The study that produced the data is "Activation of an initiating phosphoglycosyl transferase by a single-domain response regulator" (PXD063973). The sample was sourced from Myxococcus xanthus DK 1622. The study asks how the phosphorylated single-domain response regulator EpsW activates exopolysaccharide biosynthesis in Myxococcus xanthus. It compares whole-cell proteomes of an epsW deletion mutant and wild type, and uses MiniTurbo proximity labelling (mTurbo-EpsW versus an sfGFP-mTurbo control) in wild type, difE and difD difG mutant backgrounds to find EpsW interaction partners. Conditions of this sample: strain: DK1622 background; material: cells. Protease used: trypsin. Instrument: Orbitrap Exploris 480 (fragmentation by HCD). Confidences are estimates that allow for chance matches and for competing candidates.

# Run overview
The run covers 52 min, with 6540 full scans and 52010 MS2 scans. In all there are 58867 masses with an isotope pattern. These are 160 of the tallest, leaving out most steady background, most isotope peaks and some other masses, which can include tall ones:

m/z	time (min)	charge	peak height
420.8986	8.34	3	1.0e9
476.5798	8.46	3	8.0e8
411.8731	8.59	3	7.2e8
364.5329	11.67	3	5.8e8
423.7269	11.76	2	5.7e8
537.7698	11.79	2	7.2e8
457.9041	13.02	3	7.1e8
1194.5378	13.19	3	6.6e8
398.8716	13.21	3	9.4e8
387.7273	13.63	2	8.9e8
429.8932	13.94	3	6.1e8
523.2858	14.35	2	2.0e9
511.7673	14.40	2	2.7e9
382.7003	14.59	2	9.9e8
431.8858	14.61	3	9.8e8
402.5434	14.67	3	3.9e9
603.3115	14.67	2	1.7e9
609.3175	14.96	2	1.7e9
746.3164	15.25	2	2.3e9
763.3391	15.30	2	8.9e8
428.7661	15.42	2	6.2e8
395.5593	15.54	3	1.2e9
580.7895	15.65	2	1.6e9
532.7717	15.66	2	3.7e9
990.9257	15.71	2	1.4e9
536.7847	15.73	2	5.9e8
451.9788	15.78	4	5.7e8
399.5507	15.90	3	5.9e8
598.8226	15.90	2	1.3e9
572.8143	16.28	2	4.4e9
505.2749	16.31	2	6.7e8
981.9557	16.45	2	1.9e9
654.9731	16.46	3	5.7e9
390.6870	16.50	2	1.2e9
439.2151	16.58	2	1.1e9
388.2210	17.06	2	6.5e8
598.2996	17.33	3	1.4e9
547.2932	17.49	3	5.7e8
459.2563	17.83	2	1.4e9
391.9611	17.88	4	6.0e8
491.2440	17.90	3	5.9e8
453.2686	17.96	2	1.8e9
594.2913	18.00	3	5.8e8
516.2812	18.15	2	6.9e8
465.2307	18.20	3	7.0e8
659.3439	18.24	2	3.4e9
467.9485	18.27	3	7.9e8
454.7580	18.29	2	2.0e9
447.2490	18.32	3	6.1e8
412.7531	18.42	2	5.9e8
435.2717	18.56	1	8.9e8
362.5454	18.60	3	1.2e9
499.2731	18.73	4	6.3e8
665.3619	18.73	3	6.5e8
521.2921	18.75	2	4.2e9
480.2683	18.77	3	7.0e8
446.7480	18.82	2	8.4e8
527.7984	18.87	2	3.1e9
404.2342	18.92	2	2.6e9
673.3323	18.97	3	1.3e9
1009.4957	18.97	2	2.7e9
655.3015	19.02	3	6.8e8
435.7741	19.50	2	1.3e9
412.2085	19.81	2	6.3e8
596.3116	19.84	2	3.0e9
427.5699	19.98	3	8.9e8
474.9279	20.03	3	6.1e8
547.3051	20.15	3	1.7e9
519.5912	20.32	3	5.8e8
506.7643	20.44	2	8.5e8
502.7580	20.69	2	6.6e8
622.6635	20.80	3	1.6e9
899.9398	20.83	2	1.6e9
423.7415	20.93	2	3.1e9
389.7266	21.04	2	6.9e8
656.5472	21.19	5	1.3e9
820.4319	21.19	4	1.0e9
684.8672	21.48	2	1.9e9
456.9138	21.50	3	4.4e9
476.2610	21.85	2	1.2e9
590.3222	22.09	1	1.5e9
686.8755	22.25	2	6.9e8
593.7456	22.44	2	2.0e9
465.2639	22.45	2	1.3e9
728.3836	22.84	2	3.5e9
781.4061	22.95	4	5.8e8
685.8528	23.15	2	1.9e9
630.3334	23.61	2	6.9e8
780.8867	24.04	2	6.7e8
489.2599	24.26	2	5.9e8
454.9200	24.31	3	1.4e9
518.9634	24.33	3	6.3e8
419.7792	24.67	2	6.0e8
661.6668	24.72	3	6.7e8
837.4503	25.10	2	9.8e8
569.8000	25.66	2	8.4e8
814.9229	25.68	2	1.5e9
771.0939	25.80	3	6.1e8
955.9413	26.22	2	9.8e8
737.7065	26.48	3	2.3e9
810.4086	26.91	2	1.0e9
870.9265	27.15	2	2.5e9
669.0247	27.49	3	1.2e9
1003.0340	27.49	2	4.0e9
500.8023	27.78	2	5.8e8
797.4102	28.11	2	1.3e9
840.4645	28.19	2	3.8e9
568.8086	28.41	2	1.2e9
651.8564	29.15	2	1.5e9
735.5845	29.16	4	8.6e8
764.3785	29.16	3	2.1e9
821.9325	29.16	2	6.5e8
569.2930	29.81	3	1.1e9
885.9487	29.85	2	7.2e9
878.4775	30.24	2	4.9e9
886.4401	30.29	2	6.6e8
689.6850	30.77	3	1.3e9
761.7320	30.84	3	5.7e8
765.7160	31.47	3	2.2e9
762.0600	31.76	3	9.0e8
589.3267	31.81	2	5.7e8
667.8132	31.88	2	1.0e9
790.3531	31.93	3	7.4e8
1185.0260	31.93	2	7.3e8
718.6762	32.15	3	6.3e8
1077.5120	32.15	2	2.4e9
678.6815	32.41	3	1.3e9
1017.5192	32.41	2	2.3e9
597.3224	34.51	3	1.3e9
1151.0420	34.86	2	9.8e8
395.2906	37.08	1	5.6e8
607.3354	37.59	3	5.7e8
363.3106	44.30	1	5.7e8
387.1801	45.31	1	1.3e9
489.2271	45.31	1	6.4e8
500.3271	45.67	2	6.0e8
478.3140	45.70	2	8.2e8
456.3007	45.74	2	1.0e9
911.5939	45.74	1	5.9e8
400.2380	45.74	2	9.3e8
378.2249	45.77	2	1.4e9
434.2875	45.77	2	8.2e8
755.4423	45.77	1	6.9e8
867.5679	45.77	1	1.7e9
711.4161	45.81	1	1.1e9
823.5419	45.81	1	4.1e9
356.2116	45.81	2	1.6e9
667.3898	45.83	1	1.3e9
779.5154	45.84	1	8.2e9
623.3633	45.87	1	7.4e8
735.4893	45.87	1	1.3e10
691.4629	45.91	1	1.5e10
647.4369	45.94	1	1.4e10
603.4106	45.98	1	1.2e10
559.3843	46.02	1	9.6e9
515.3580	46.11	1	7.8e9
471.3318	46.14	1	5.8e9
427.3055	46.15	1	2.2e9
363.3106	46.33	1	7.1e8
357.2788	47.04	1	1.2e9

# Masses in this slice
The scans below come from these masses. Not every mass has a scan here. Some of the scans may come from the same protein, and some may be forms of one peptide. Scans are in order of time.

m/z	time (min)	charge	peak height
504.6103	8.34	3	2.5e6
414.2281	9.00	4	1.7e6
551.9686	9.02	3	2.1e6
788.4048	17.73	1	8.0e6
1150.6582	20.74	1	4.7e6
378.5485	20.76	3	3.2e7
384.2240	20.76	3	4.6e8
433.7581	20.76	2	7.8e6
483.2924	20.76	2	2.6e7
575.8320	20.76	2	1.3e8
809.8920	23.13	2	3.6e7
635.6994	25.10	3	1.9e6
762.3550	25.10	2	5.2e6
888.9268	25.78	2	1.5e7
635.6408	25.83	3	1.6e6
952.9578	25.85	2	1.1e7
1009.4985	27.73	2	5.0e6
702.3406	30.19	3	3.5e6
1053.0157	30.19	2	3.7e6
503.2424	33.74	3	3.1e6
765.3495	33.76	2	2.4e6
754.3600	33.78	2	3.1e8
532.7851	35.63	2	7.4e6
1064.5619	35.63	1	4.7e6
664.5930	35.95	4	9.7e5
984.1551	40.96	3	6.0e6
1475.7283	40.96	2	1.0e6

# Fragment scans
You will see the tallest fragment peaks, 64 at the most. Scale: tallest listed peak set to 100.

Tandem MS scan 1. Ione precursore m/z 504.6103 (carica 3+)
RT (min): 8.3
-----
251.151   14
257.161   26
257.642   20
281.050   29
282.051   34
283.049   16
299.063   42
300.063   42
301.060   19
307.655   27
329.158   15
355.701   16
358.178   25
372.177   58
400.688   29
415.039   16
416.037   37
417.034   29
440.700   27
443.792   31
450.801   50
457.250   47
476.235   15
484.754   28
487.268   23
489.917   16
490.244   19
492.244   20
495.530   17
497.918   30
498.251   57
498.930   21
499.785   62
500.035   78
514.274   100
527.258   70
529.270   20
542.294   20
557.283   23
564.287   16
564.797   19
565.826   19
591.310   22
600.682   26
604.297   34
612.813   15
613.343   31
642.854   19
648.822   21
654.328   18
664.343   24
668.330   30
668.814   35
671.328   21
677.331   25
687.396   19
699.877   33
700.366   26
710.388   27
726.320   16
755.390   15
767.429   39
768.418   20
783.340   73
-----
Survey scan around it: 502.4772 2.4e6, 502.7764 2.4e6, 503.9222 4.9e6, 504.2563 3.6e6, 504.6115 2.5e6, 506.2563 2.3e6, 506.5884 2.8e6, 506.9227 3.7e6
Assignments: 664.34 (y6); 529.27 (y10++); 642.85 (y12++ +KV); 699.88 (y13++ +N); 498.93 (parent-NH3+++)
Sequence: LNKVHGAQESVTTK
Confidence in the match: 0.45
From: Type III secretion apparatus protein, YscI/HrpB family (MXAN_2438, Q1D9L5), if the peptide is right

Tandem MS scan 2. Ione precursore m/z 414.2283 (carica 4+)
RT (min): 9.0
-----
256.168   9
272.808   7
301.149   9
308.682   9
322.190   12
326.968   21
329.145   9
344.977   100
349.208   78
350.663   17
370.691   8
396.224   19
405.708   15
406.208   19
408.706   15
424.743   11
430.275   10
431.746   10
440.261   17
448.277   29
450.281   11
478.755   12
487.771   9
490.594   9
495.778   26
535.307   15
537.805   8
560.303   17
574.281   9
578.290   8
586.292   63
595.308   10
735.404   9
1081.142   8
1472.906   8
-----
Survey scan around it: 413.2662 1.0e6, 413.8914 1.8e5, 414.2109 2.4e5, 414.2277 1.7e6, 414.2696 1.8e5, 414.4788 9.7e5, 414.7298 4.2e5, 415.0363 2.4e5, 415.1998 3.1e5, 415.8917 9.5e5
Assignments: 349.21 (y3 +TTK); 448.28 (y4 +V); 535.31 (y5 +S); 256.17 (b3 +AAL); 396.22 (b8++); 431.75 (b9++ +A); 495.78 (b10++ +Q); 560.30 (b11++ +E); 595.31 (b12-NH3++); 329.15 (AQE internal)
Sequence: AALNKVHGAQESVTTK
Confidence in the match: 0.90
From: Type III secretion apparatus protein, YscI/HrpB family (MXAN_2438, Q1D9L5)

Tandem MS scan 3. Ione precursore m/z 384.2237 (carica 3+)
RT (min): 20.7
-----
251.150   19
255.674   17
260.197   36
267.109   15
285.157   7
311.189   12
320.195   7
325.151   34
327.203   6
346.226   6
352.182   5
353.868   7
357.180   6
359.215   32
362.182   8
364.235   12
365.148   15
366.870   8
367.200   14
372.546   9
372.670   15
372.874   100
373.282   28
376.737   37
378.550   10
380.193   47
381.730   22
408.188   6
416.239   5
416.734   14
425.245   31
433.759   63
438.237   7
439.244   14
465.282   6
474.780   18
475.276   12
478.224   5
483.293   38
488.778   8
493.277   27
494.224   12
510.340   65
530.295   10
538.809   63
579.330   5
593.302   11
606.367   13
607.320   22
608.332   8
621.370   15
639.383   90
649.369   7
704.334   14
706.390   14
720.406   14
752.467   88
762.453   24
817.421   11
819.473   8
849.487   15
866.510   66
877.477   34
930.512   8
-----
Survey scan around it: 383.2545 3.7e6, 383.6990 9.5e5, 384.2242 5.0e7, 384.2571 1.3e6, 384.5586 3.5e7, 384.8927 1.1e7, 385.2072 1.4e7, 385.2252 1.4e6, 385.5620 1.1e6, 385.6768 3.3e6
Assignments: 260.20 (y2 +IK); 373.28 (y3 +I); 510.34 (y4 +H); 255.67 (y4++); 639.38 (y5 +E); 320.20 (y5++); 752.47 (y6 +L); 376.74 (y6++); 866.51 (y7 +N); 433.76 (y7++); 483.29 (y8++ +V); 285.16 (b3 +GQV); 621.37 (y5-H2O); 311.19 (y5-H2O++); 849.49 (y7-NH3); 425.25 (y7-NH3++); 474.78 (y8-NH3++); 538.81 (y9-NH3++); 378.55 (parent-NH3+++); 251.15 (HI internal); 267.11 (EH internal); 327.20 (VNL internal); 357.18 (NLE internal); 362.18 (LEH-H2O internal); 364.24 (HII internal); 380.19 (LEH internal); 493.28 (LEHI internal)
Sequence: GQVNLEHIIK
Confidence in the match: 0.99
From: Type III secretion apparatus protein, YscI/HrpB family (MXAN_2438, Q1D9L5)

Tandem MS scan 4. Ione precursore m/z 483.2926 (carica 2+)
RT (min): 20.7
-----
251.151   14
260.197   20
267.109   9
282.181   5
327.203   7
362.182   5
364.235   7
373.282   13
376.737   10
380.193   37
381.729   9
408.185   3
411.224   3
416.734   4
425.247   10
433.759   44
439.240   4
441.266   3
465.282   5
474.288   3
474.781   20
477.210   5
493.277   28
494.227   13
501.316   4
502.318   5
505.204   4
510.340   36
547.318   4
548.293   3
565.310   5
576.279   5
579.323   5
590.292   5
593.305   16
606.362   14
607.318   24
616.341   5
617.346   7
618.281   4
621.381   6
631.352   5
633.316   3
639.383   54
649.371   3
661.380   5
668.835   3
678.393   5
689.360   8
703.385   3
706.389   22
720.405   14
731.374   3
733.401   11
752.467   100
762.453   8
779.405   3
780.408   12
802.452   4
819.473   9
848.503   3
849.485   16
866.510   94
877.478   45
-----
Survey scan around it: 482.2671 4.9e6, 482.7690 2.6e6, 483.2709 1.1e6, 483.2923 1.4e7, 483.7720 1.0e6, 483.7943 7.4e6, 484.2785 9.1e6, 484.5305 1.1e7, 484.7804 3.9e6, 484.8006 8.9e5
Compared with scan 3, the neutral mass is about 185.08 Da lighter. The two peak together, so the shorter may have broken off the longer in the ion source. Recurring here: scan 3's y2, y3, y4, y5, y6, y6++, y7 and y7++.
Assignments: 260.20 (y2 +IK); 373.28 (y3 +I); 510.34 (y4 +H); 639.38 (y5 +E); 752.47 (y6 +L); 376.74 (y6++); 866.51 (y7 +N); 433.76 (y7++); 327.20 (b3 +VNL); 593.31 (b5 +EH); 706.39 (b6 +I); 819.47 (b7 +I); 848.50 (y7-H2O); 849.49 (y7-NH3); 425.25 (y7-NH3++); 576.28 (b5-NH3); 689.36 (b6-NH3); 802.45 (b7-NH3); 565.31 (a5); 678.39 (a6); 474.29 (parent-H2O++); 474.78 (parent-NH3++); 251.15 (HI internal); 267.11 (EH internal); 362.18 (LEH-H2O internal); 364.24 (HII internal); 380.19 (LEH internal); 493.28 (LEHI internal)
Sequence: VNLEHIIK
Confidence in the match: 0.99
From: Type III secretion apparatus protein, YscI/HrpB family (MXAN_2438, Q1D9L5)

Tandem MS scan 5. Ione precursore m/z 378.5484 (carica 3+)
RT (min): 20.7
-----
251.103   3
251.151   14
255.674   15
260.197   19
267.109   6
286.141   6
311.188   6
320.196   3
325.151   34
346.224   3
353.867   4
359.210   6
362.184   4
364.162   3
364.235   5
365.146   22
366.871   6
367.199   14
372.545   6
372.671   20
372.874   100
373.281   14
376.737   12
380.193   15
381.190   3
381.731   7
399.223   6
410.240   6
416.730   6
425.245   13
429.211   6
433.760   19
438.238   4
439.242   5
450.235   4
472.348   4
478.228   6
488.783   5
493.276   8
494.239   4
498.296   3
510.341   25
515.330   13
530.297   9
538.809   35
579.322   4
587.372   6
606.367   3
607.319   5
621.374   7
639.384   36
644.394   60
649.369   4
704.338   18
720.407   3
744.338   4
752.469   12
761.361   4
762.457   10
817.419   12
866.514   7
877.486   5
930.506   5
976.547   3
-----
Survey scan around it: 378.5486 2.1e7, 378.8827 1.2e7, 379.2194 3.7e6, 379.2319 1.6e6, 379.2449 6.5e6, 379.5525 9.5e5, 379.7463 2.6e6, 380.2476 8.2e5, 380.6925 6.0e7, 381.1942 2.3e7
Compared with scan 3, this peptide measures about 17.03 Da lighter. The peaks in common include scan 3's y4, y4++, y5, y5++, y6, y6++, y7 and y7++.
Assignments: 260.20 (y2 +IK); 373.28 (y3 +I); 510.34 (y4 +H); 255.67 (y4++); 639.38 (y5 +E); 320.20 (y5++); 752.47 (y6 +L); 376.74 (y6++); 866.51 (y7 +N); 433.76 (y7++); 538.81 (y9++ +Q[Ammonia-loss]V); 761.36 (b7); 621.37 (y5-H2O); 311.19 (y5-H2O++); 425.25 (y7-NH3++); 530.30 (y9-NH3++); 251.10 (b3-NH3); 364.16 (b4-H2O); 365.15 (b4-NH3); 478.23 (b5-NH3); 744.34 (b7-NH3); 372.67 (b7-NH3++); 429.21 (b8-NH3++); 372.55 (parent-H2O+++); 372.87 (parent-NH3+++); 251.15 (HI internal); 267.11 (EH internal); 325.15 (Q[Ammonia-loss]VN internal); 362.18 (LEH-H2O internal); 364.24 (HII internal); 380.19 (LEH internal); 438.24 (Q[Ammonia-loss]VNL internal); 493.28 (LEHI internal); 494.24 (NLEH internal)
Sequence: GQ[Ammonia-loss]VNLEHIIK
Confidence in the match: 0.70
From: Type III secretion apparatus protein, YscI/HrpB family (MXAN_2438, Q1D9L5), if the peptide is right

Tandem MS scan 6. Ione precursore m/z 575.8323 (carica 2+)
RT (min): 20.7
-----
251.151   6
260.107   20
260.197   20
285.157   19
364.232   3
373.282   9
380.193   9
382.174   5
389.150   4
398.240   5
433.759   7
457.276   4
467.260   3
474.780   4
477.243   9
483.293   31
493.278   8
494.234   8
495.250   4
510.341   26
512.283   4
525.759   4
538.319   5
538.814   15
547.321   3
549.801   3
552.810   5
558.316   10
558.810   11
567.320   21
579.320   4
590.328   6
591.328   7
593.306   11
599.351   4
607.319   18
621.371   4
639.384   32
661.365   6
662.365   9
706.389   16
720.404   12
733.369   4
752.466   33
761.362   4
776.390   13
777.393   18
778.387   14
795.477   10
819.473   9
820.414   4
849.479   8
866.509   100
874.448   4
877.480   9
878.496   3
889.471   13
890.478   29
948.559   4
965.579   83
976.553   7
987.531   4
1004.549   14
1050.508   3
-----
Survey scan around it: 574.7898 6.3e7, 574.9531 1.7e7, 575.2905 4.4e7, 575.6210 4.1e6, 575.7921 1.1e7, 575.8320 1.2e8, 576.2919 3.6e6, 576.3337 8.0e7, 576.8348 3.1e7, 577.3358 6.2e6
The same neutral mass as scan 3, in a different charge state and at about the same time. Shared peaks include that scan's y2, y3, y4, y5, y6, y7, y7++ and y8++.
Assignments: 260.20 (y2 +IK); 373.28 (y3 +I); 510.34 (y4 +H); 639.38 (y5 +E); 752.47 (y6 +L); 866.51 (y7 +N); 433.76 (y7++); 965.58 (y8 +V); 483.29 (y8++); 547.32 (y9++ +Q); 285.16 (b3 +GQV); 512.28 (b5 +NL); 778.39 (b7 +EH); 1004.55 (b9 +II); 621.37 (y5-H2O); 849.48 (y7-NH3); 948.56 (y8-NH3); 474.78 (y8-NH3++); 538.32 (y9-H2O++); 538.81 (y9-NH3++); 382.17 (b4-NH3); 761.36 (b7-NH3); 874.45 (b8-NH3); 987.53 (b9-NH3); 976.55 (a9); 567.32 (parent-NH3++); 251.15 (HI internal); 364.23 (HII internal); 380.19 (LEH internal); 493.28 (LEHI internal); 494.23 (NLEH internal)
Sequence: GQVNLEHIIK
Confidence in the match: 0.99
From: Type III secretion apparatus protein, YscI/HrpB family (MXAN_2438, Q1D9L5)
Probably co-isolated: VC[Carbamidomethyl]LDALSASGR, 2+, precursor 574.79. Ions: 260.11 (b2); 477.24 (y5); 590.33 (y6); 661.37 (y7); 776.39 (y8); 889.47 (y9)

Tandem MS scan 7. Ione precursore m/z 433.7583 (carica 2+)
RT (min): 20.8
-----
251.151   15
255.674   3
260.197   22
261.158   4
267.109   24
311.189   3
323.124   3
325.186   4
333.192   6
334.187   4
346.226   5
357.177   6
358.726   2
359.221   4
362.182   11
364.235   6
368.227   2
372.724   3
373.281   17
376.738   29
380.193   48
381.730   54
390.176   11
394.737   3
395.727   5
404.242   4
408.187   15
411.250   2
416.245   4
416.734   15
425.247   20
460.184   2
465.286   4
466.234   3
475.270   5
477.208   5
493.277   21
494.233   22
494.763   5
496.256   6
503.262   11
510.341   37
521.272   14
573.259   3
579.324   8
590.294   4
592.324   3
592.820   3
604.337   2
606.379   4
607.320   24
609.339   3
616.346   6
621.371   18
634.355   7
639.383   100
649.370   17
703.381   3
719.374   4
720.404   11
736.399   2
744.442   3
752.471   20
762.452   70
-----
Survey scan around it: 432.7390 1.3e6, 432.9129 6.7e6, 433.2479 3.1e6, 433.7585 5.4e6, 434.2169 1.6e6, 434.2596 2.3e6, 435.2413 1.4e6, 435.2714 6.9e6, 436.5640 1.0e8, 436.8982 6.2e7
Against scan 4, this peptide measures about 99.07 Da lighter. The two peak together, so the shorter may have broken off the longer in the ion source. Recurring here: scan 4's y2, y3, y4, y5, y6 and y6++. Shifted by that mass: scan 4's b5 to 494.23 (b4 here), b6 to 607.32 (b5 here), b7 to 720.40 (b6 here).
Assignments: 260.20 (y2 +IK); 373.28 (y3 +I); 510.34 (y4 +H); 255.67 (y4++); 639.38 (y5 +E); 752.47 (y6 +L); 376.74 (y6++); 357.18 (b3 +NLE); 494.23 (b4 +H); 607.32 (b5 +I); 720.40 (b6 +I); 621.37 (y5-H2O); 311.19 (y5-H2O++); 368.23 (y6-NH3++); 477.21 (b4-NH3); 590.29 (b5-NH3); 703.38 (b6-NH3); 579.32 (a5); 425.25 (parent-NH3++); 251.15 (HI internal); 267.11 (EH internal); 362.18 (LEH-H2O internal); 364.24 (HII internal); 380.19 (LEH internal); 493.28 (LEHI internal)
Sequence: NLEHIIK
Confidence in the match: 0.99
From: Type III secretion apparatus protein, YscI/HrpB family (MXAN_2438, Q1D9L5)

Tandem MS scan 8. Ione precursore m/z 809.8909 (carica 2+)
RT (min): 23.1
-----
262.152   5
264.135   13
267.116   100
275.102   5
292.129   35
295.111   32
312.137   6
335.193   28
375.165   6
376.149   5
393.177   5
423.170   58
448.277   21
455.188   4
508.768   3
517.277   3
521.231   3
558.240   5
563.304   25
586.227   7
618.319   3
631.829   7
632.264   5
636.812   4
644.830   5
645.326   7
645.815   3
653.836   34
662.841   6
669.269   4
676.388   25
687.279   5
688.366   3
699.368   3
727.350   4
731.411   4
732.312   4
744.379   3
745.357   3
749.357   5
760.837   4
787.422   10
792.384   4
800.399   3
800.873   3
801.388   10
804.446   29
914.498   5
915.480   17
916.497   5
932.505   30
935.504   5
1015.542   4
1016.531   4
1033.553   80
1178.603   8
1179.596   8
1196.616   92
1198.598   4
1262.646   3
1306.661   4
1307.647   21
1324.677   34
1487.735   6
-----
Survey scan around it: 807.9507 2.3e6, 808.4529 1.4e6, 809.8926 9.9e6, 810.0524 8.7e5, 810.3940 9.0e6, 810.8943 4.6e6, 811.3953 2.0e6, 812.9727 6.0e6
Assignments: 335.19 (y3 +TSK); 448.28 (y4 +L); 563.30 (y5 +D); 676.39 (y6 +L); 804.45 (y7 +Q); 932.51 (y8 +Q); 1033.55 (y9 +T); 517.28 (y9++); 1196.62 (y10 +Y); 1324.68 (y11 +Q); 662.84 (y11++); 1487.74 (y12 +Y); 744.38 (y12++); 295.11 (b2 +MY); 423.17 (b3 +Q); 687.28 (b5 +YT); 787.42 (y7-NH3); 914.50 (y8-H2O); 915.48 (y8-NH3); 1015.54 (y9-H2O); 1016.53 (y9-NH3); 508.77 (y9-NH3++); 1178.60 (y10-H2O); 1179.60 (y10-NH3); 1306.66 (y11-H2O); 1307.65 (y11-NH3); 653.84 (y11-H2O++); 669.27 (b5-H2O); 267.12 (a2); 264.14 (YQ-CO internal); 292.13 (YQ internal); 375.17 (QYT-H2O internal); 393.18 (QYT internal)
Sequence: MYQYTQQLDLTSK
Confidence in the match: 0.99
From: Type III secretion apparatus protein, YscI/HrpB family (MXAN_2438, Q1D9L5)

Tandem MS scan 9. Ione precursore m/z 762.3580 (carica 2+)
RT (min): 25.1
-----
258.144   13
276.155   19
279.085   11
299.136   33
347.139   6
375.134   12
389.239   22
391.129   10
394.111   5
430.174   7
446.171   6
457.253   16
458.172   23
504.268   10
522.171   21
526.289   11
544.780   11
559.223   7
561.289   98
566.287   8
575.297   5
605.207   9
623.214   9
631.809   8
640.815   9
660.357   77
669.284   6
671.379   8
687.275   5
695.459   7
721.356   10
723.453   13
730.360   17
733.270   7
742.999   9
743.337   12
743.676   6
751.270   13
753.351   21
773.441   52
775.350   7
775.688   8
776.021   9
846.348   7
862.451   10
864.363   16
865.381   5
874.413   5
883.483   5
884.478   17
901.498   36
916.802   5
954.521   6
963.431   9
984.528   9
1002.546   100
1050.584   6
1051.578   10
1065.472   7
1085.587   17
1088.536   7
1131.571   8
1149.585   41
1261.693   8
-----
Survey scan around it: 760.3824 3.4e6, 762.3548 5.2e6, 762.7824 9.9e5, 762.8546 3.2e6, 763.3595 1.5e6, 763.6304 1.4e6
Assignments: 276.16 (y2 +EK); 389.24 (y3 +L); 504.27 (y4 +D); 561.29 (y5 +G); 660.36 (y6 +V); 773.44 (y7 +I); 901.50 (y8 +Q); 1002.55 (y9 +T); 1149.59 (y10 +M[Oxidation]); 575.30 (y10++); 640.82 (y11++ +M); 375.13 (b4); 522.17 (b5 +M[Oxidation]); 623.21 (b6 +T); 751.27 (b7 +Q); 864.36 (b8 +I); 963.43 (b9 +V); 258.14 (y2-H2O); 883.48 (y8-H2O); 884.48 (y8-NH3); 984.53 (y9-H2O); 1085.59 (y10-CH4SO); 1131.57 (y10-H2O); 566.29 (y10-H2O++); 631.81 (y11-H2O++); 458.17 (b5-CH4SO); 605.21 (b6-H2O); 687.28 (b7-CH4SO); 733.27 (b7-H2O); 846.35 (b8-H2O); 347.14 (a4); 730.36 (parent-CH4SO++); 753.35 (parent-H2O++); 279.09 (MM[Oxidation] internal); 394.11 (DMM[Oxidation] internal)
Sequence: AGDMM[Oxidation]TQIVGDLEK
Confidence in the match: 0.99
From: Type III secretion apparatus protein, YscI/HrpB family (MXAN_2438, Q1D9L5)

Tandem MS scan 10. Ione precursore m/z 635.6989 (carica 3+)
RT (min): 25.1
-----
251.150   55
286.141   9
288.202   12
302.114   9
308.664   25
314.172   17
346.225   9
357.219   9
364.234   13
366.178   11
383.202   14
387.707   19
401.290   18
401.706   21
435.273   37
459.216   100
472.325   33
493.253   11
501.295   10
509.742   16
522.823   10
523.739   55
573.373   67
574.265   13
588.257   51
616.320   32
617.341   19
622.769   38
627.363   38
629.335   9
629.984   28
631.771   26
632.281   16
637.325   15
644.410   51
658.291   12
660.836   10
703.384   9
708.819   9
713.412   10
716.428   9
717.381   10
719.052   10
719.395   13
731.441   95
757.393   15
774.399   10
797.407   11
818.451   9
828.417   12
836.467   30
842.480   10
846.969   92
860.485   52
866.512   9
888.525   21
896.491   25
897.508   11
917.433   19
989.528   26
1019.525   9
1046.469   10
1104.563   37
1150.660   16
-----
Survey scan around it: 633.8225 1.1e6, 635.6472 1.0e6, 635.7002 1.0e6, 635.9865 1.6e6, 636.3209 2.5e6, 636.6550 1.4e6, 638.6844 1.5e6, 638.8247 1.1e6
Assignments: 866.51 (y7); 1150.66 (y10 +GQV); 818.45 (y14++); 846.97 (y15++ +G)
Sequence: IVGDLEKGQVNLEHIIK
Confidence in the match: 0.75
From: Type III secretion apparatus protein, YscI/HrpB family (MXAN_2438, Q1D9L5), if the peptide is right

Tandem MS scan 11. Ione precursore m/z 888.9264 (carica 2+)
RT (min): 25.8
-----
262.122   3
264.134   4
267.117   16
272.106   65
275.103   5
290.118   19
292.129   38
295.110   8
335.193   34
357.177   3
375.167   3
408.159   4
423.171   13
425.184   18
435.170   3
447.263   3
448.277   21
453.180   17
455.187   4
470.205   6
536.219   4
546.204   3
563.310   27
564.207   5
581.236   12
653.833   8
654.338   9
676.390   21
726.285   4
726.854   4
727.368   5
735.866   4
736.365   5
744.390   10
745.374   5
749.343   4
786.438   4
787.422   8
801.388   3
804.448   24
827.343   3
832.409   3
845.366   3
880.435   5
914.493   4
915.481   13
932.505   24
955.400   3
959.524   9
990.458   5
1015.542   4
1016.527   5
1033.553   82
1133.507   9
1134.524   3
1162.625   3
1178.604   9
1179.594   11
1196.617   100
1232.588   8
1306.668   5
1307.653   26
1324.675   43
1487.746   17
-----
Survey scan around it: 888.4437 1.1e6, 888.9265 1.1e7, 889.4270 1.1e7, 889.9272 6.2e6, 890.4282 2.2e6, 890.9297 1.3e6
Against scan 8, the neutral mass is about 158.07 Da heavier. The peaks in common include that scan's y5, y6, y7, y8, y9, y10, y11 and y12. Shifted by that mass: that scan's b2 to 453.18 (b4 here), b3 to 581.24 (b5 here).
Assignments: 335.19 (y3 +TSK); 448.28 (y4 +L); 563.31 (y5 +D); 676.39 (y6 +L); 804.45 (y7 +Q); 932.51 (y8 +Q); 1033.55 (y9 +T); 1196.62 (y10 +Y); 1324.68 (y11 +Q); 1487.75 (y12 +Y); 290.12 (b3 +ASM); 453.18 (b4 +Y); 581.24 (b5 +Q); 786.44 (y7-H2O); 787.42 (y7-NH3); 914.49 (y8-H2O); 915.48 (y8-NH3); 1015.54 (y9-H2O); 1016.53 (y9-NH3); 1178.60 (y10-H2O); 1179.59 (y10-NH3); 1306.67 (y11-H2O); 1307.65 (y11-NH3); 653.83 (y11-H2O++); 735.87 (y12-NH3++); 801.39 (y13-NH3++); 272.11 (b3-H2O); 435.17 (b4-H2O); 827.34 (b7-H2O); 955.40 (b8-H2O); 262.12 (a3); 425.18 (a4); 264.13 (YQ-CO internal); 267.12 (MY-CO internal); 292.13 (YQ internal); 295.11 (MY internal); 357.18 (QLD internal); 423.17 (MYQ internal); 654.34 (y11-H2O++ iso1); 736.37 (y12-NH3++ iso1)
Sequence: ASMYQYTQQLDLTSK
Confidence in the match: 0.99
From: Type III secretion apparatus protein, YscI/HrpB family (MXAN_2438, Q1D9L5)

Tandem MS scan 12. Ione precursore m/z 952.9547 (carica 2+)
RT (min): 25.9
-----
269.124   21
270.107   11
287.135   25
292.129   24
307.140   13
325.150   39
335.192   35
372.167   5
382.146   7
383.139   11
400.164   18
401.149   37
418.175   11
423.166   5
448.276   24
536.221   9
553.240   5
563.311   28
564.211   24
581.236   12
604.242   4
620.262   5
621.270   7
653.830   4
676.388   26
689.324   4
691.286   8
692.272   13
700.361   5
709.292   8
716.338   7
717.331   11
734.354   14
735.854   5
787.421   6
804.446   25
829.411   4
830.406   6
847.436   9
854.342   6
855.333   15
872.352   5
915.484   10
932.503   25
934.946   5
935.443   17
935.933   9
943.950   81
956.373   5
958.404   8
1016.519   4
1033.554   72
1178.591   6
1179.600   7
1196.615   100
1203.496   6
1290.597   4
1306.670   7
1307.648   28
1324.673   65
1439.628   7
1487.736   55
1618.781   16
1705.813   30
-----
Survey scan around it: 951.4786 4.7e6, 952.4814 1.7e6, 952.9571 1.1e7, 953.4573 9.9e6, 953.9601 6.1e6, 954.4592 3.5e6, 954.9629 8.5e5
Compared with scan 11, the neutral mass is about 128.06 Da heavier. Shared peaks include scan 11's y4, y6, y7, y8, y9, y10, y11 and y12. Moved by the same mass: scan 11's b3 to 418.18 (b4 here), b4 to 581.24 (b5 here), b5 to 709.29 (b6 here).
Assignments: 335.19 (y3 +TSK); 448.28 (y4 +L); 676.39 (y6 +LD); 804.45 (y7 +Q); 932.50 (y8 +Q); 1033.55 (y9 +T); 1196.62 (y10 +Y); 1324.67 (y11 +Q); 1487.74 (y12 +Y); 1618.78 (y13 +M); 1705.81 (y14 +S); 287.14 (b3 +QAS); 418.18 (b4 +M); 581.24 (b5 +Y); 709.29 (b6 +Q); 872.35 (b7 +Y); 787.42 (y7-NH3); 915.48 (y8-NH3); 1016.52 (y9-NH3); 1306.67 (y11-H2O); 1307.65 (y11-NH3); 653.83 (y11-H2O++); 735.85 (y12-NH3++); 269.12 (b3-H2O); 270.11 (b3-NH3); 400.16 (b4-H2O); 401.15 (b4-NH3); 564.21 (b5-NH3); 691.29 (b6-H2O); 692.27 (b6-NH3); 854.34 (b7-H2O); 855.33 (b7-NH3); 956.37 (b8-NH3); 1439.63 (b12-H2O); 553.24 (a5); 943.95 (parent-H2O++); 292.13 (YQ internal); 382.15 (SMY internal)
Sequence: QASMYQYTQQLDLTSK
Confidence in the match: 0.99
From: Type III secretion apparatus protein, YscI/HrpB family (MXAN_2438, Q1D9L5)

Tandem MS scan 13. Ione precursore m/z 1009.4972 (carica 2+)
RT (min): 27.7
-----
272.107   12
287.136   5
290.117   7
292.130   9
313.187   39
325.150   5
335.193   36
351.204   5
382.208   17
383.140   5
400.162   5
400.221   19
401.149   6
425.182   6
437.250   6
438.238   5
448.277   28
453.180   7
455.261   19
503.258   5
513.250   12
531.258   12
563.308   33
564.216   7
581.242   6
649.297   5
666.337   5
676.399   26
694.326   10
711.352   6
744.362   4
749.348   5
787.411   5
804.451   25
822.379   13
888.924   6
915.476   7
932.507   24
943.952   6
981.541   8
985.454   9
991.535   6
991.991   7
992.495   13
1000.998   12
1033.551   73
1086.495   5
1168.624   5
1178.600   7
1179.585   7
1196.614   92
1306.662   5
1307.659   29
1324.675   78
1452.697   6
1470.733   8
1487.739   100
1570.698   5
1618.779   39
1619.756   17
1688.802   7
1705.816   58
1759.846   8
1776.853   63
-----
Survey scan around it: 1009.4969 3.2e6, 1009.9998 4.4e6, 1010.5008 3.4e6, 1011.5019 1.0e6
Compared with scan 12, the neutral mass is about 113.09 Da heavier. The peaks in common include that scan's y7, y8, y9, y10, y11, y12, y13 and y14. Moved by the same mass: that scan's b3 to 400.22 (b4 here), b4 to 531.26 (b5 here), b5 to 694.33 (b6 here), b6 to 822.38 (b7 here), b7 to 985.45 (b8 here).
Assignments: 335.19 (y3 +TSK); 448.28 (y4 +L); 563.31 (y5 +D); 676.40 (y6 +L); 804.45 (y7 +Q); 932.51 (y8 +Q); 1033.55 (y9 +T); 1196.61 (y10 +Y); 1324.68 (y11 +Q); 1487.74 (y12 +Y); 744.36 (y12++); 1618.78 (y13 +M); 1705.82 (y14 +S); 1776.85 (y15 +A); 888.92 (y15++); 313.19 (b3 +LQA); 400.22 (b4 +S); 531.26 (b5 +M); 694.33 (b6 +Y); 822.38 (b7 +Q); 985.45 (b8 +Y); 1086.50 (b9 +T); 1570.70 (b13); 787.41 (y7-NH3); 915.48 (y8-NH3); 1178.60 (y10-H2O); 1179.59 (y10-NH3); 1306.66 (y11-H2O); 1307.66 (y11-NH3); 1470.73 (y12-NH3); 1688.80 (y14-NH3); 1759.85 (y15-NH3); 943.95 (y16-H2O++); 382.21 (b4-H2O); 513.25 (b5-H2O); 1001.00 (parent-NH3++); 272.11 (ASM-H2O internal); 287.14 (QAS internal); 290.12 (ASM internal); 292.13 (YQ internal); 453.18 (ASMY internal)
Sequence: LQASMYQYTQQLDLTSK
Confidence in the match: 0.99
From: Type III secretion apparatus protein, YscI/HrpB family (MXAN_2438, Q1D9L5)

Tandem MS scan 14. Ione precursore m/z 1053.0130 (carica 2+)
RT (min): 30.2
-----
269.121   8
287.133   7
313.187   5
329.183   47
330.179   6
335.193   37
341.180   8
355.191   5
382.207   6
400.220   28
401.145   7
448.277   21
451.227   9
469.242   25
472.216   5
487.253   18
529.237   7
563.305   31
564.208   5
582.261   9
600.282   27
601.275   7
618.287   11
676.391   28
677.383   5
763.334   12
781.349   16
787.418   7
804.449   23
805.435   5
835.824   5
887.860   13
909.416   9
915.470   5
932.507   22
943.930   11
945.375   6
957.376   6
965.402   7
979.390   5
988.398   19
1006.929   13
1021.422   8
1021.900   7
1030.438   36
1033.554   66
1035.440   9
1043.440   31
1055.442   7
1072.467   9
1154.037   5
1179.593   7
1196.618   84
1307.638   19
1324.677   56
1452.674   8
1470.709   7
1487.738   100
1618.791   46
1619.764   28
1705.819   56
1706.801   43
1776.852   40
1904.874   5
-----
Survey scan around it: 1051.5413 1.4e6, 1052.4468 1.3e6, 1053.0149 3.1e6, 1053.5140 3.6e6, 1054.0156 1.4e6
Relative to scan 13, this peptide measures about 87.03 Da heavier. Recurring here: that scan's y8, y9, y10, y11, y12, y13, y14 and y15. Moved by the same mass: that scan's b3 to 400.22 (b4 here), b4 to 487.25 (b5 here), b5 to 618.29 (b6 here), b6 to 781.35 (b7 here), b7 to 909.42 (b8 here).
Assignments: 335.19 (y3 +TSK); 448.28 (y4 +L); 563.31 (y5 +D); 676.39 (y6 +L); 804.45 (y7 +Q); 932.51 (y8 +Q); 1033.55 (y9 +T); 1196.62 (y10 +Y); 1324.68 (y11 +Q); 1487.74 (y12 +Y); 1618.79 (y13 +M); 1705.82 (y14 +S); 1776.85 (y15 +A); 329.18 (b3 +SLQ); 400.22 (b4 +A); 487.25 (b5 +S); 618.29 (b6 +M); 781.35 (b7 +Y); 909.42 (b8 +Q); 787.42 (y7-NH3); 1179.59 (y10-NH3); 1470.71 (y12-NH3); 382.21 (b4-H2O); 469.24 (b5-H2O); 600.28 (b6-H2O); 287.13 (QAS internal); 313.19 (LQA internal)
Sequence: SLQASMYQYTQQLDLTSK
Confidence in the match: 0.99
From: Type III secretion apparatus protein, YscI/HrpB family (MXAN_2438, Q1D9L5)

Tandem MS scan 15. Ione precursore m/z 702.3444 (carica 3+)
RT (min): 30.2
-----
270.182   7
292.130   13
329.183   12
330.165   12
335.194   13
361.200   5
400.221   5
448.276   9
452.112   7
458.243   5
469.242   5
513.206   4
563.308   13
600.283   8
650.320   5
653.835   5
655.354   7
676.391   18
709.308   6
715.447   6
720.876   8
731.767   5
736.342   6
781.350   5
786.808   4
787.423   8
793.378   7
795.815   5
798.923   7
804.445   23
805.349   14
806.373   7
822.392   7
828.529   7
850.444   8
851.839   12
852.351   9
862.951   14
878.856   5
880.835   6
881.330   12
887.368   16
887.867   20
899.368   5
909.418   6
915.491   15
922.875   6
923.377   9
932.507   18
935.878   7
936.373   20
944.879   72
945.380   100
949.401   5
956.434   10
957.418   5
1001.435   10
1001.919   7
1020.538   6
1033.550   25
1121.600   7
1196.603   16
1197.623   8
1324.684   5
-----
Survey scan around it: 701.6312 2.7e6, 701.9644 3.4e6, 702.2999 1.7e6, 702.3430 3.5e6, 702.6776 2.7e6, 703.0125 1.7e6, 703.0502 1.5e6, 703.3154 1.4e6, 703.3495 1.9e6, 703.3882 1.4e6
Same neutral mass as scan 14, in a different charge state and at about the same time. The peaks in common include that scan's y4, y5, y6, y7, y8, y9, y10 and y11.
Assignments: 335.19 (y3 +TSK); 448.28 (y4 +L); 563.31 (y5 +D); 676.39 (y6 +L); 804.45 (y7 +Q); 932.51 (y8 +Q); 1033.55 (y9 +T); 1196.60 (y10 +Y); 1324.68 (y11 +Q); 329.18 (b3 +SLQ); 400.22 (b4 +A); 781.35 (b7 +SMY); 909.42 (b8 +Q); 787.42 (y7-NH3); 915.49 (y8-NH3); 458.24 (y8-NH3++); 653.84 (y11-H2O++); 469.24 (b5-H2O); 600.28 (b6-H2O); 330.17 (DLT internal)
Sequence: SLQASMYQYTQQLDLTSK
Confidence in the match: 0.99
From: Type III secretion apparatus protein, YscI/HrpB family (MXAN_2438, Q1D9L5)

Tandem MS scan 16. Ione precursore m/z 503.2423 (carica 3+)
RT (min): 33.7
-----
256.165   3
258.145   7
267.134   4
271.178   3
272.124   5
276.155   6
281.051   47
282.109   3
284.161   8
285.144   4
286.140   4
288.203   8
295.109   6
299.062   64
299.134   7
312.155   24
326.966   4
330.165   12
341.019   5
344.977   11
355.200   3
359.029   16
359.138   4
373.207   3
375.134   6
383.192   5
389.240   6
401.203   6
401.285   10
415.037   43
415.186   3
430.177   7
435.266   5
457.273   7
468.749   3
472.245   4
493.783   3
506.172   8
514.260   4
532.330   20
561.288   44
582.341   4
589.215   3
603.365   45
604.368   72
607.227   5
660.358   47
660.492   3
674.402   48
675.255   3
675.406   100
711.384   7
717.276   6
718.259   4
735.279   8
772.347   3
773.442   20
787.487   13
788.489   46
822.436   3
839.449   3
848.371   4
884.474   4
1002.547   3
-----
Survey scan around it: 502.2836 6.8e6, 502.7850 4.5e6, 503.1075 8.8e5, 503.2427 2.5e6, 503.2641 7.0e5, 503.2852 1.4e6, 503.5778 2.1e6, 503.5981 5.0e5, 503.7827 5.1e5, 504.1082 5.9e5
Against scan 9, this peptide measures about 16.00 Da lighter. The peaks in common include scan 9's b4, y2, y3, y5, y6, y7 and y9. Moved by the same mass: that scan's b5 to 506.17, b6 to 607.23, b7 to 735.28, b8 to 848.37.
Assignments: 276.16 (y2 +EK); 389.24 (y3 +L); 561.29 (y5 +GD); 660.36 (y6 +V); 773.44 (y7 +I); 1002.55 (y9 +TQ); 375.13 (b4); 506.17 (b5 +M); 607.23 (b6 +T); 735.28 (b7 +Q); 848.37 (b8 +I); 258.15 (y2-H2O); 884.47 (y8-NH3); 589.22 (b6-H2O); 717.28 (b7-H2O); 718.26 (b7-NH3); 272.12 (VGD internal); 286.14 (GDL internal)
Sequence: AGDMMTQIVGDLEK
Confidence in the match: 0.99
From: Type III secretion apparatus protein, YscI/HrpB family (MXAN_2438, Q1D9L5)

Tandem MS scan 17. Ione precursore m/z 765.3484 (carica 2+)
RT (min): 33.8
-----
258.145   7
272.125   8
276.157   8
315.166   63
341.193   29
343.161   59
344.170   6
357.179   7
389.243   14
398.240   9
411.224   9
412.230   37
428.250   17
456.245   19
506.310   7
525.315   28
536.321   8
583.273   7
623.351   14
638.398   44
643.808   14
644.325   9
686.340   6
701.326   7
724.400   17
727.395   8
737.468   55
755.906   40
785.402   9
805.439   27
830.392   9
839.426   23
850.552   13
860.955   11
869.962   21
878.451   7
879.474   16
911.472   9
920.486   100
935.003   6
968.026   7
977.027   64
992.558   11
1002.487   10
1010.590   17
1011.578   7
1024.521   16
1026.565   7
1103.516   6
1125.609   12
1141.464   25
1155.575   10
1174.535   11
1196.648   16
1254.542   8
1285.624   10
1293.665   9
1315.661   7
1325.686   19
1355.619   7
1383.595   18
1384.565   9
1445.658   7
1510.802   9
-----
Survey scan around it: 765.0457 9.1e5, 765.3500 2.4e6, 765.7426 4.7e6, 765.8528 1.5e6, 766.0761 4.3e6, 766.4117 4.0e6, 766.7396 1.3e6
Assignments: 276.16 (y2 +EK); 389.24 (y3 +L); 583.27 (y5 +GD[Cation:Na]); 1024.52 (y9); 1155.58 (y10 +M); 643.81 (y11++ +M); 701.33 (y12++ +D); 1141.46 (b11); 1254.54 (b12 +L); 1383.60 (b13 +E); 258.15 (y2-H2O)
Sequence: AGDMMTQIVGDLEK with a sodium ion in place of a proton (+21.982 Da); the site is not settled
Confidence in the match: 0.40
From: Type III secretion apparatus protein, YscI/HrpB family (MXAN_2438, Q1D9L5), if the peptide is right

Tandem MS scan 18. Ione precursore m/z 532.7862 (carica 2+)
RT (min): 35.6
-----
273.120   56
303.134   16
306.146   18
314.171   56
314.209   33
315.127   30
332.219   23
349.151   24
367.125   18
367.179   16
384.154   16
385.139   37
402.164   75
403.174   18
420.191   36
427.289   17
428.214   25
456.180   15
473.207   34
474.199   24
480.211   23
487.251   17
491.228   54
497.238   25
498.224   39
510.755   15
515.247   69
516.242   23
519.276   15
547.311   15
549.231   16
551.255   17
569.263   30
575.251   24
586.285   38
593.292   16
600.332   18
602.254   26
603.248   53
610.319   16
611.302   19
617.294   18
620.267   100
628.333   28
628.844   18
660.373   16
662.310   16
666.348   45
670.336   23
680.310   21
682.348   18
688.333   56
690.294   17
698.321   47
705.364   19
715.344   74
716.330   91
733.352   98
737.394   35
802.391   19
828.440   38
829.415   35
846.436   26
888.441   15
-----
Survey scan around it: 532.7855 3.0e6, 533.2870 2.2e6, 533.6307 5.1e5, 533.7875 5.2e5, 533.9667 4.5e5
Assignments: 332.22 (y3 +LSL); 306.15 (b3 +AFS); 420.19 (b4 +N); 491.23 (b5 +A); 620.27 (b6 +E); 733.35 (b7 +L); 846.44 (b8 +L); 314.21 (y3-H2O); 427.29 (y4-H2O); 474.20 (b5-NH3); 602.25 (b6-H2O); 603.25 (b6-NH3); 715.34 (b7-H2O); 716.33 (b7-NH3); 829.42 (b8-NH3); 273.12 (SNA internal); 314.17 (AEL internal); 349.15 (FSN internal); 402.16 (SNAE internal); 428.21 (NAEL internal)
Sequence: AFSNAELLSL
Confidence in the match: 0.99
From: Type III secretion apparatus protein, YscI/HrpB family (MXAN_2438, Q1D9L5)

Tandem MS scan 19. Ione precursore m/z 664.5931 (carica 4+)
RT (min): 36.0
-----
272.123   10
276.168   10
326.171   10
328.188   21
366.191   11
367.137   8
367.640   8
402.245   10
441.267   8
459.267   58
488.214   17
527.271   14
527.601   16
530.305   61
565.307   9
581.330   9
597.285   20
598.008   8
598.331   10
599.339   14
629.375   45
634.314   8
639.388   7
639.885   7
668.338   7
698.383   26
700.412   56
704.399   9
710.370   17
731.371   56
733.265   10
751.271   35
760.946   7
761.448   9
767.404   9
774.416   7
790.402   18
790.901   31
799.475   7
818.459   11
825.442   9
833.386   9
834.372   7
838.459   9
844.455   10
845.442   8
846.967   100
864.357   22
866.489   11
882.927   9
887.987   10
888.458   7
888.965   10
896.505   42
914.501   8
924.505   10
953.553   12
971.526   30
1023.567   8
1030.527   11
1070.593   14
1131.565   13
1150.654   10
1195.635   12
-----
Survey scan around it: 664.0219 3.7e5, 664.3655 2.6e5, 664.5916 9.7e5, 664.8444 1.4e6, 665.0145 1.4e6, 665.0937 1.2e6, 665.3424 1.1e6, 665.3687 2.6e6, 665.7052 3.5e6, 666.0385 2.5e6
Assignments: 639.39 (y5); 1150.65 (y10); 639.89 (y11++ +K); 704.40 (y12++ +E); 760.95 (y13++ +L); 818.46 (y14++ +D); 846.97 (y15++ +G); 896.51 (y16++ +V); 598.01 (y16+++); 751.27 (b7); 864.36 (b8 +I); 838.46 (y15-NH3++); 887.99 (y16-NH3++); 733.27 (b7-H2O); 272.12 (VGD internal); 761.45 (y13++ iso1)
Sequence: AGDMM[Oxidation]TQIVGDLEKGQVNLEHIIK
Confidence in the match: 0.55
Close rivals: AGDM[Oxidation]MTQIVGDLEKGQVNLEHIIK (prob. 0.35)
These differ only in where the modification sits.
From: Type III secretion apparatus protein, YscI/HrpB family (MXAN_2438, Q1D9L5)
Probably co-isolated: VDLLSAPEVVGDVAVAGGVAR, 3+, precursor 665.37. Ions: 328.19 (b3); 402.25 (y4); 459.27 (y5); 530.31 (y6); 599.34 (b6); 629.38 (y7); 700.41 (y8); 799.48 (y9); 825.44 (b8); 914.50 (y10); 924.51 (b9); 971.53 (y11); 1070.59 (y12)

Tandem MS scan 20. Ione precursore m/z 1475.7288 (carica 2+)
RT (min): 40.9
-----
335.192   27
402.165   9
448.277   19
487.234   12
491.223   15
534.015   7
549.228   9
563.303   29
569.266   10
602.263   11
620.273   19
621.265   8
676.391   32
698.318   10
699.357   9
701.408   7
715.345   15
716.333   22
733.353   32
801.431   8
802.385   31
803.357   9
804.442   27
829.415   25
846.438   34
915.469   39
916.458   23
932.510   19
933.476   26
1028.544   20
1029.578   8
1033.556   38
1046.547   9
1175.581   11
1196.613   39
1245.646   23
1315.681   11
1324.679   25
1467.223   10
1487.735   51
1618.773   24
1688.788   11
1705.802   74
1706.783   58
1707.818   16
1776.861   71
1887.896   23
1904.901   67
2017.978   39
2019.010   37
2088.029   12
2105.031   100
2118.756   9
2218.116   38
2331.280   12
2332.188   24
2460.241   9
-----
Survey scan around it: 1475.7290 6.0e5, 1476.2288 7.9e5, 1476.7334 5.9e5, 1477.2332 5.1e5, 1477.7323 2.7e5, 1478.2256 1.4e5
Compared with scan 14, this peptide measures about 845.43 Da heavier. Recurring here: scan 14's y8, y9, y10, y11, y12, y13, y14 and y15. Shifted by that mass: that scan's b4 to 1245.65 (b12 here).
Assignments: 335.19 (y3 +TSK); 448.28 (y4 +L); 563.30 (y5 +D); 676.39 (y6 +L); 804.44 (y7 +Q); 932.51 (y8 +Q); 1033.56 (y9 +T); 1196.61 (y10 +Y); 1324.68 (y11 +Q); 1487.74 (y12 +Y); 1618.77 (y13 +M); 1705.80 (y14 +S); 1776.86 (y15 +A); 1904.90 (y16 +Q); 2017.98 (y17 +L); 2105.03 (y18 +S); 2218.12 (y19 +L); 2460.24 (y21 +EL); 491.22 (b5); 620.27 (b6 +E); 733.35 (b7 +L); 846.44 (b8 +L); 933.48 (b9 +S); 1046.55 (b10 +L); 1245.65 (b12 +QA); 1688.79 (y14-NH3); 1887.90 (y16-NH3); 2088.03 (y18-NH3); 602.26 (b6-H2O); 715.35 (b7-H2O); 716.33 (b7-NH3); 829.42 (b8-NH3); 915.47 (b9-H2O); 916.46 (b9-NH3); 1028.54 (b10-H2O); 1467.22 (parent-NH3++); 402.17 (SNAE internal)
Sequence: AFSNAELLSLQASMYQYTQQLDLTSK
Confidence in the match: 0.99
From: Type III secretion apparatus protein, YscI/HrpB family (MXAN_2438, Q1D9L5)

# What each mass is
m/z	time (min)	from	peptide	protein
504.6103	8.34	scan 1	LNKVHGAQESVTTK (only a guess)	Type III secretion apparatus protein, YscI/HrpB family (Q1D9L5), if the peptide is right
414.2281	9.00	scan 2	AALNKVHGAQESVTTK	Type III secretion apparatus protein, YscI/HrpB family (Q1D9L5)
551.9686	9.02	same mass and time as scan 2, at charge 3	AALNKVHGAQESVTTK	Type III secretion apparatus protein, YscI/HrpB family (Q1D9L5)
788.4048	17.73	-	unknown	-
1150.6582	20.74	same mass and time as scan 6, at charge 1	GQVNLEHIIK	Type III secretion apparatus protein, YscI/HrpB family (Q1D9L5)
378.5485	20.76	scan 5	GQ[Ammonia-loss]VNLEHIIK (uncertain)	Type III secretion apparatus protein, YscI/HrpB family (Q1D9L5), if the peptide is right
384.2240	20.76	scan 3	GQVNLEHIIK	Type III secretion apparatus protein, YscI/HrpB family (Q1D9L5)
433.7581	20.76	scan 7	NLEHIIK	Type III secretion apparatus protein, YscI/HrpB family (Q1D9L5)
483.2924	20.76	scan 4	VNLEHIIK	Type III secretion apparatus protein, YscI/HrpB family (Q1D9L5)
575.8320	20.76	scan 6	GQVNLEHIIK	Type III secretion apparatus protein, YscI/HrpB family (Q1D9L5)
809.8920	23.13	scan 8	MYQYTQQLDLTSK	Type III secretion apparatus protein, YscI/HrpB family (Q1D9L5)
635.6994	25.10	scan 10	IVGDLEKGQVNLEHIIK (uncertain)	Type III secretion apparatus protein, YscI/HrpB family (Q1D9L5), if the peptide is right
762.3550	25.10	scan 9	AGDMM[Oxidation]TQIVGDLEK	Type III secretion apparatus protein, YscI/HrpB family (Q1D9L5)
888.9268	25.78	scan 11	ASMYQYTQQLDLTSK	Type III secretion apparatus protein, YscI/HrpB family (Q1D9L5)
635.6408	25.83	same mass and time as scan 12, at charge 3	QASMYQYTQQLDLTSK	Type III secretion apparatus protein, YscI/HrpB family (Q1D9L5)
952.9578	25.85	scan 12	QASMYQYTQQLDLTSK	Type III secretion apparatus protein, YscI/HrpB family (Q1D9L5)
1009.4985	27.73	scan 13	LQASMYQYTQQLDLTSK	Type III secretion apparatus protein, YscI/HrpB family (Q1D9L5)
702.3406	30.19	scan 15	SLQASMYQYTQQLDLTSK	Type III secretion apparatus protein, YscI/HrpB family (Q1D9L5)
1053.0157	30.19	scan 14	SLQASMYQYTQQLDLTSK	Type III secretion apparatus protein, YscI/HrpB family (Q1D9L5)
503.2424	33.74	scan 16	AGDMMTQIVGDLEK	Type III secretion apparatus protein, YscI/HrpB family (Q1D9L5)
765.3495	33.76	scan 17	AGDMMTQIVGDLEK + a sodium ion in place of a proton (+21.982 Da) (site open) (only a guess)	Type III secretion apparatus protein, YscI/HrpB family (Q1D9L5), if the peptide is right
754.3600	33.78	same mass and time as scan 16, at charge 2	AGDMMTQIVGDLEK	Type III secretion apparatus protein, YscI/HrpB family (Q1D9L5)
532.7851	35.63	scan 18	AFSNAELLSL	Type III secretion apparatus protein, YscI/HrpB family (Q1D9L5)
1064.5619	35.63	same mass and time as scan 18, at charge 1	AFSNAELLSL	Type III secretion apparatus protein, YscI/HrpB family (Q1D9L5)
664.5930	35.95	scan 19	AGDMM[Oxidation]TQIVGDLEKGQVNLEHIIK (site uncertain)	Type III secretion apparatus protein, YscI/HrpB family (Q1D9L5)
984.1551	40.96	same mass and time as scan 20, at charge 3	AFSNAELLSLQASMYQYTQQLDLTSK	Type III secretion apparatus protein, YscI/HrpB family (Q1D9L5)
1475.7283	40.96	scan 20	AFSNAELLSLQASMYQYTQQLDLTSK	Type III secretion apparatus protein, YscI/HrpB family (Q1D9L5)

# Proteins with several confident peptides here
- Scans 2, 3, 4, 6, 7, 8, 9, 11, 12, 13, 14, 15, 16, 18, 19 and 20: 13 peptides of Type III secretion apparatus protein, YscI/HrpB family (MXAN_2438, Q1D9L5). These scans cover residues 34-49, 66-89 and 96-121 of its 138 residues. Scans 1, 5, 10 and 17 may belong here too.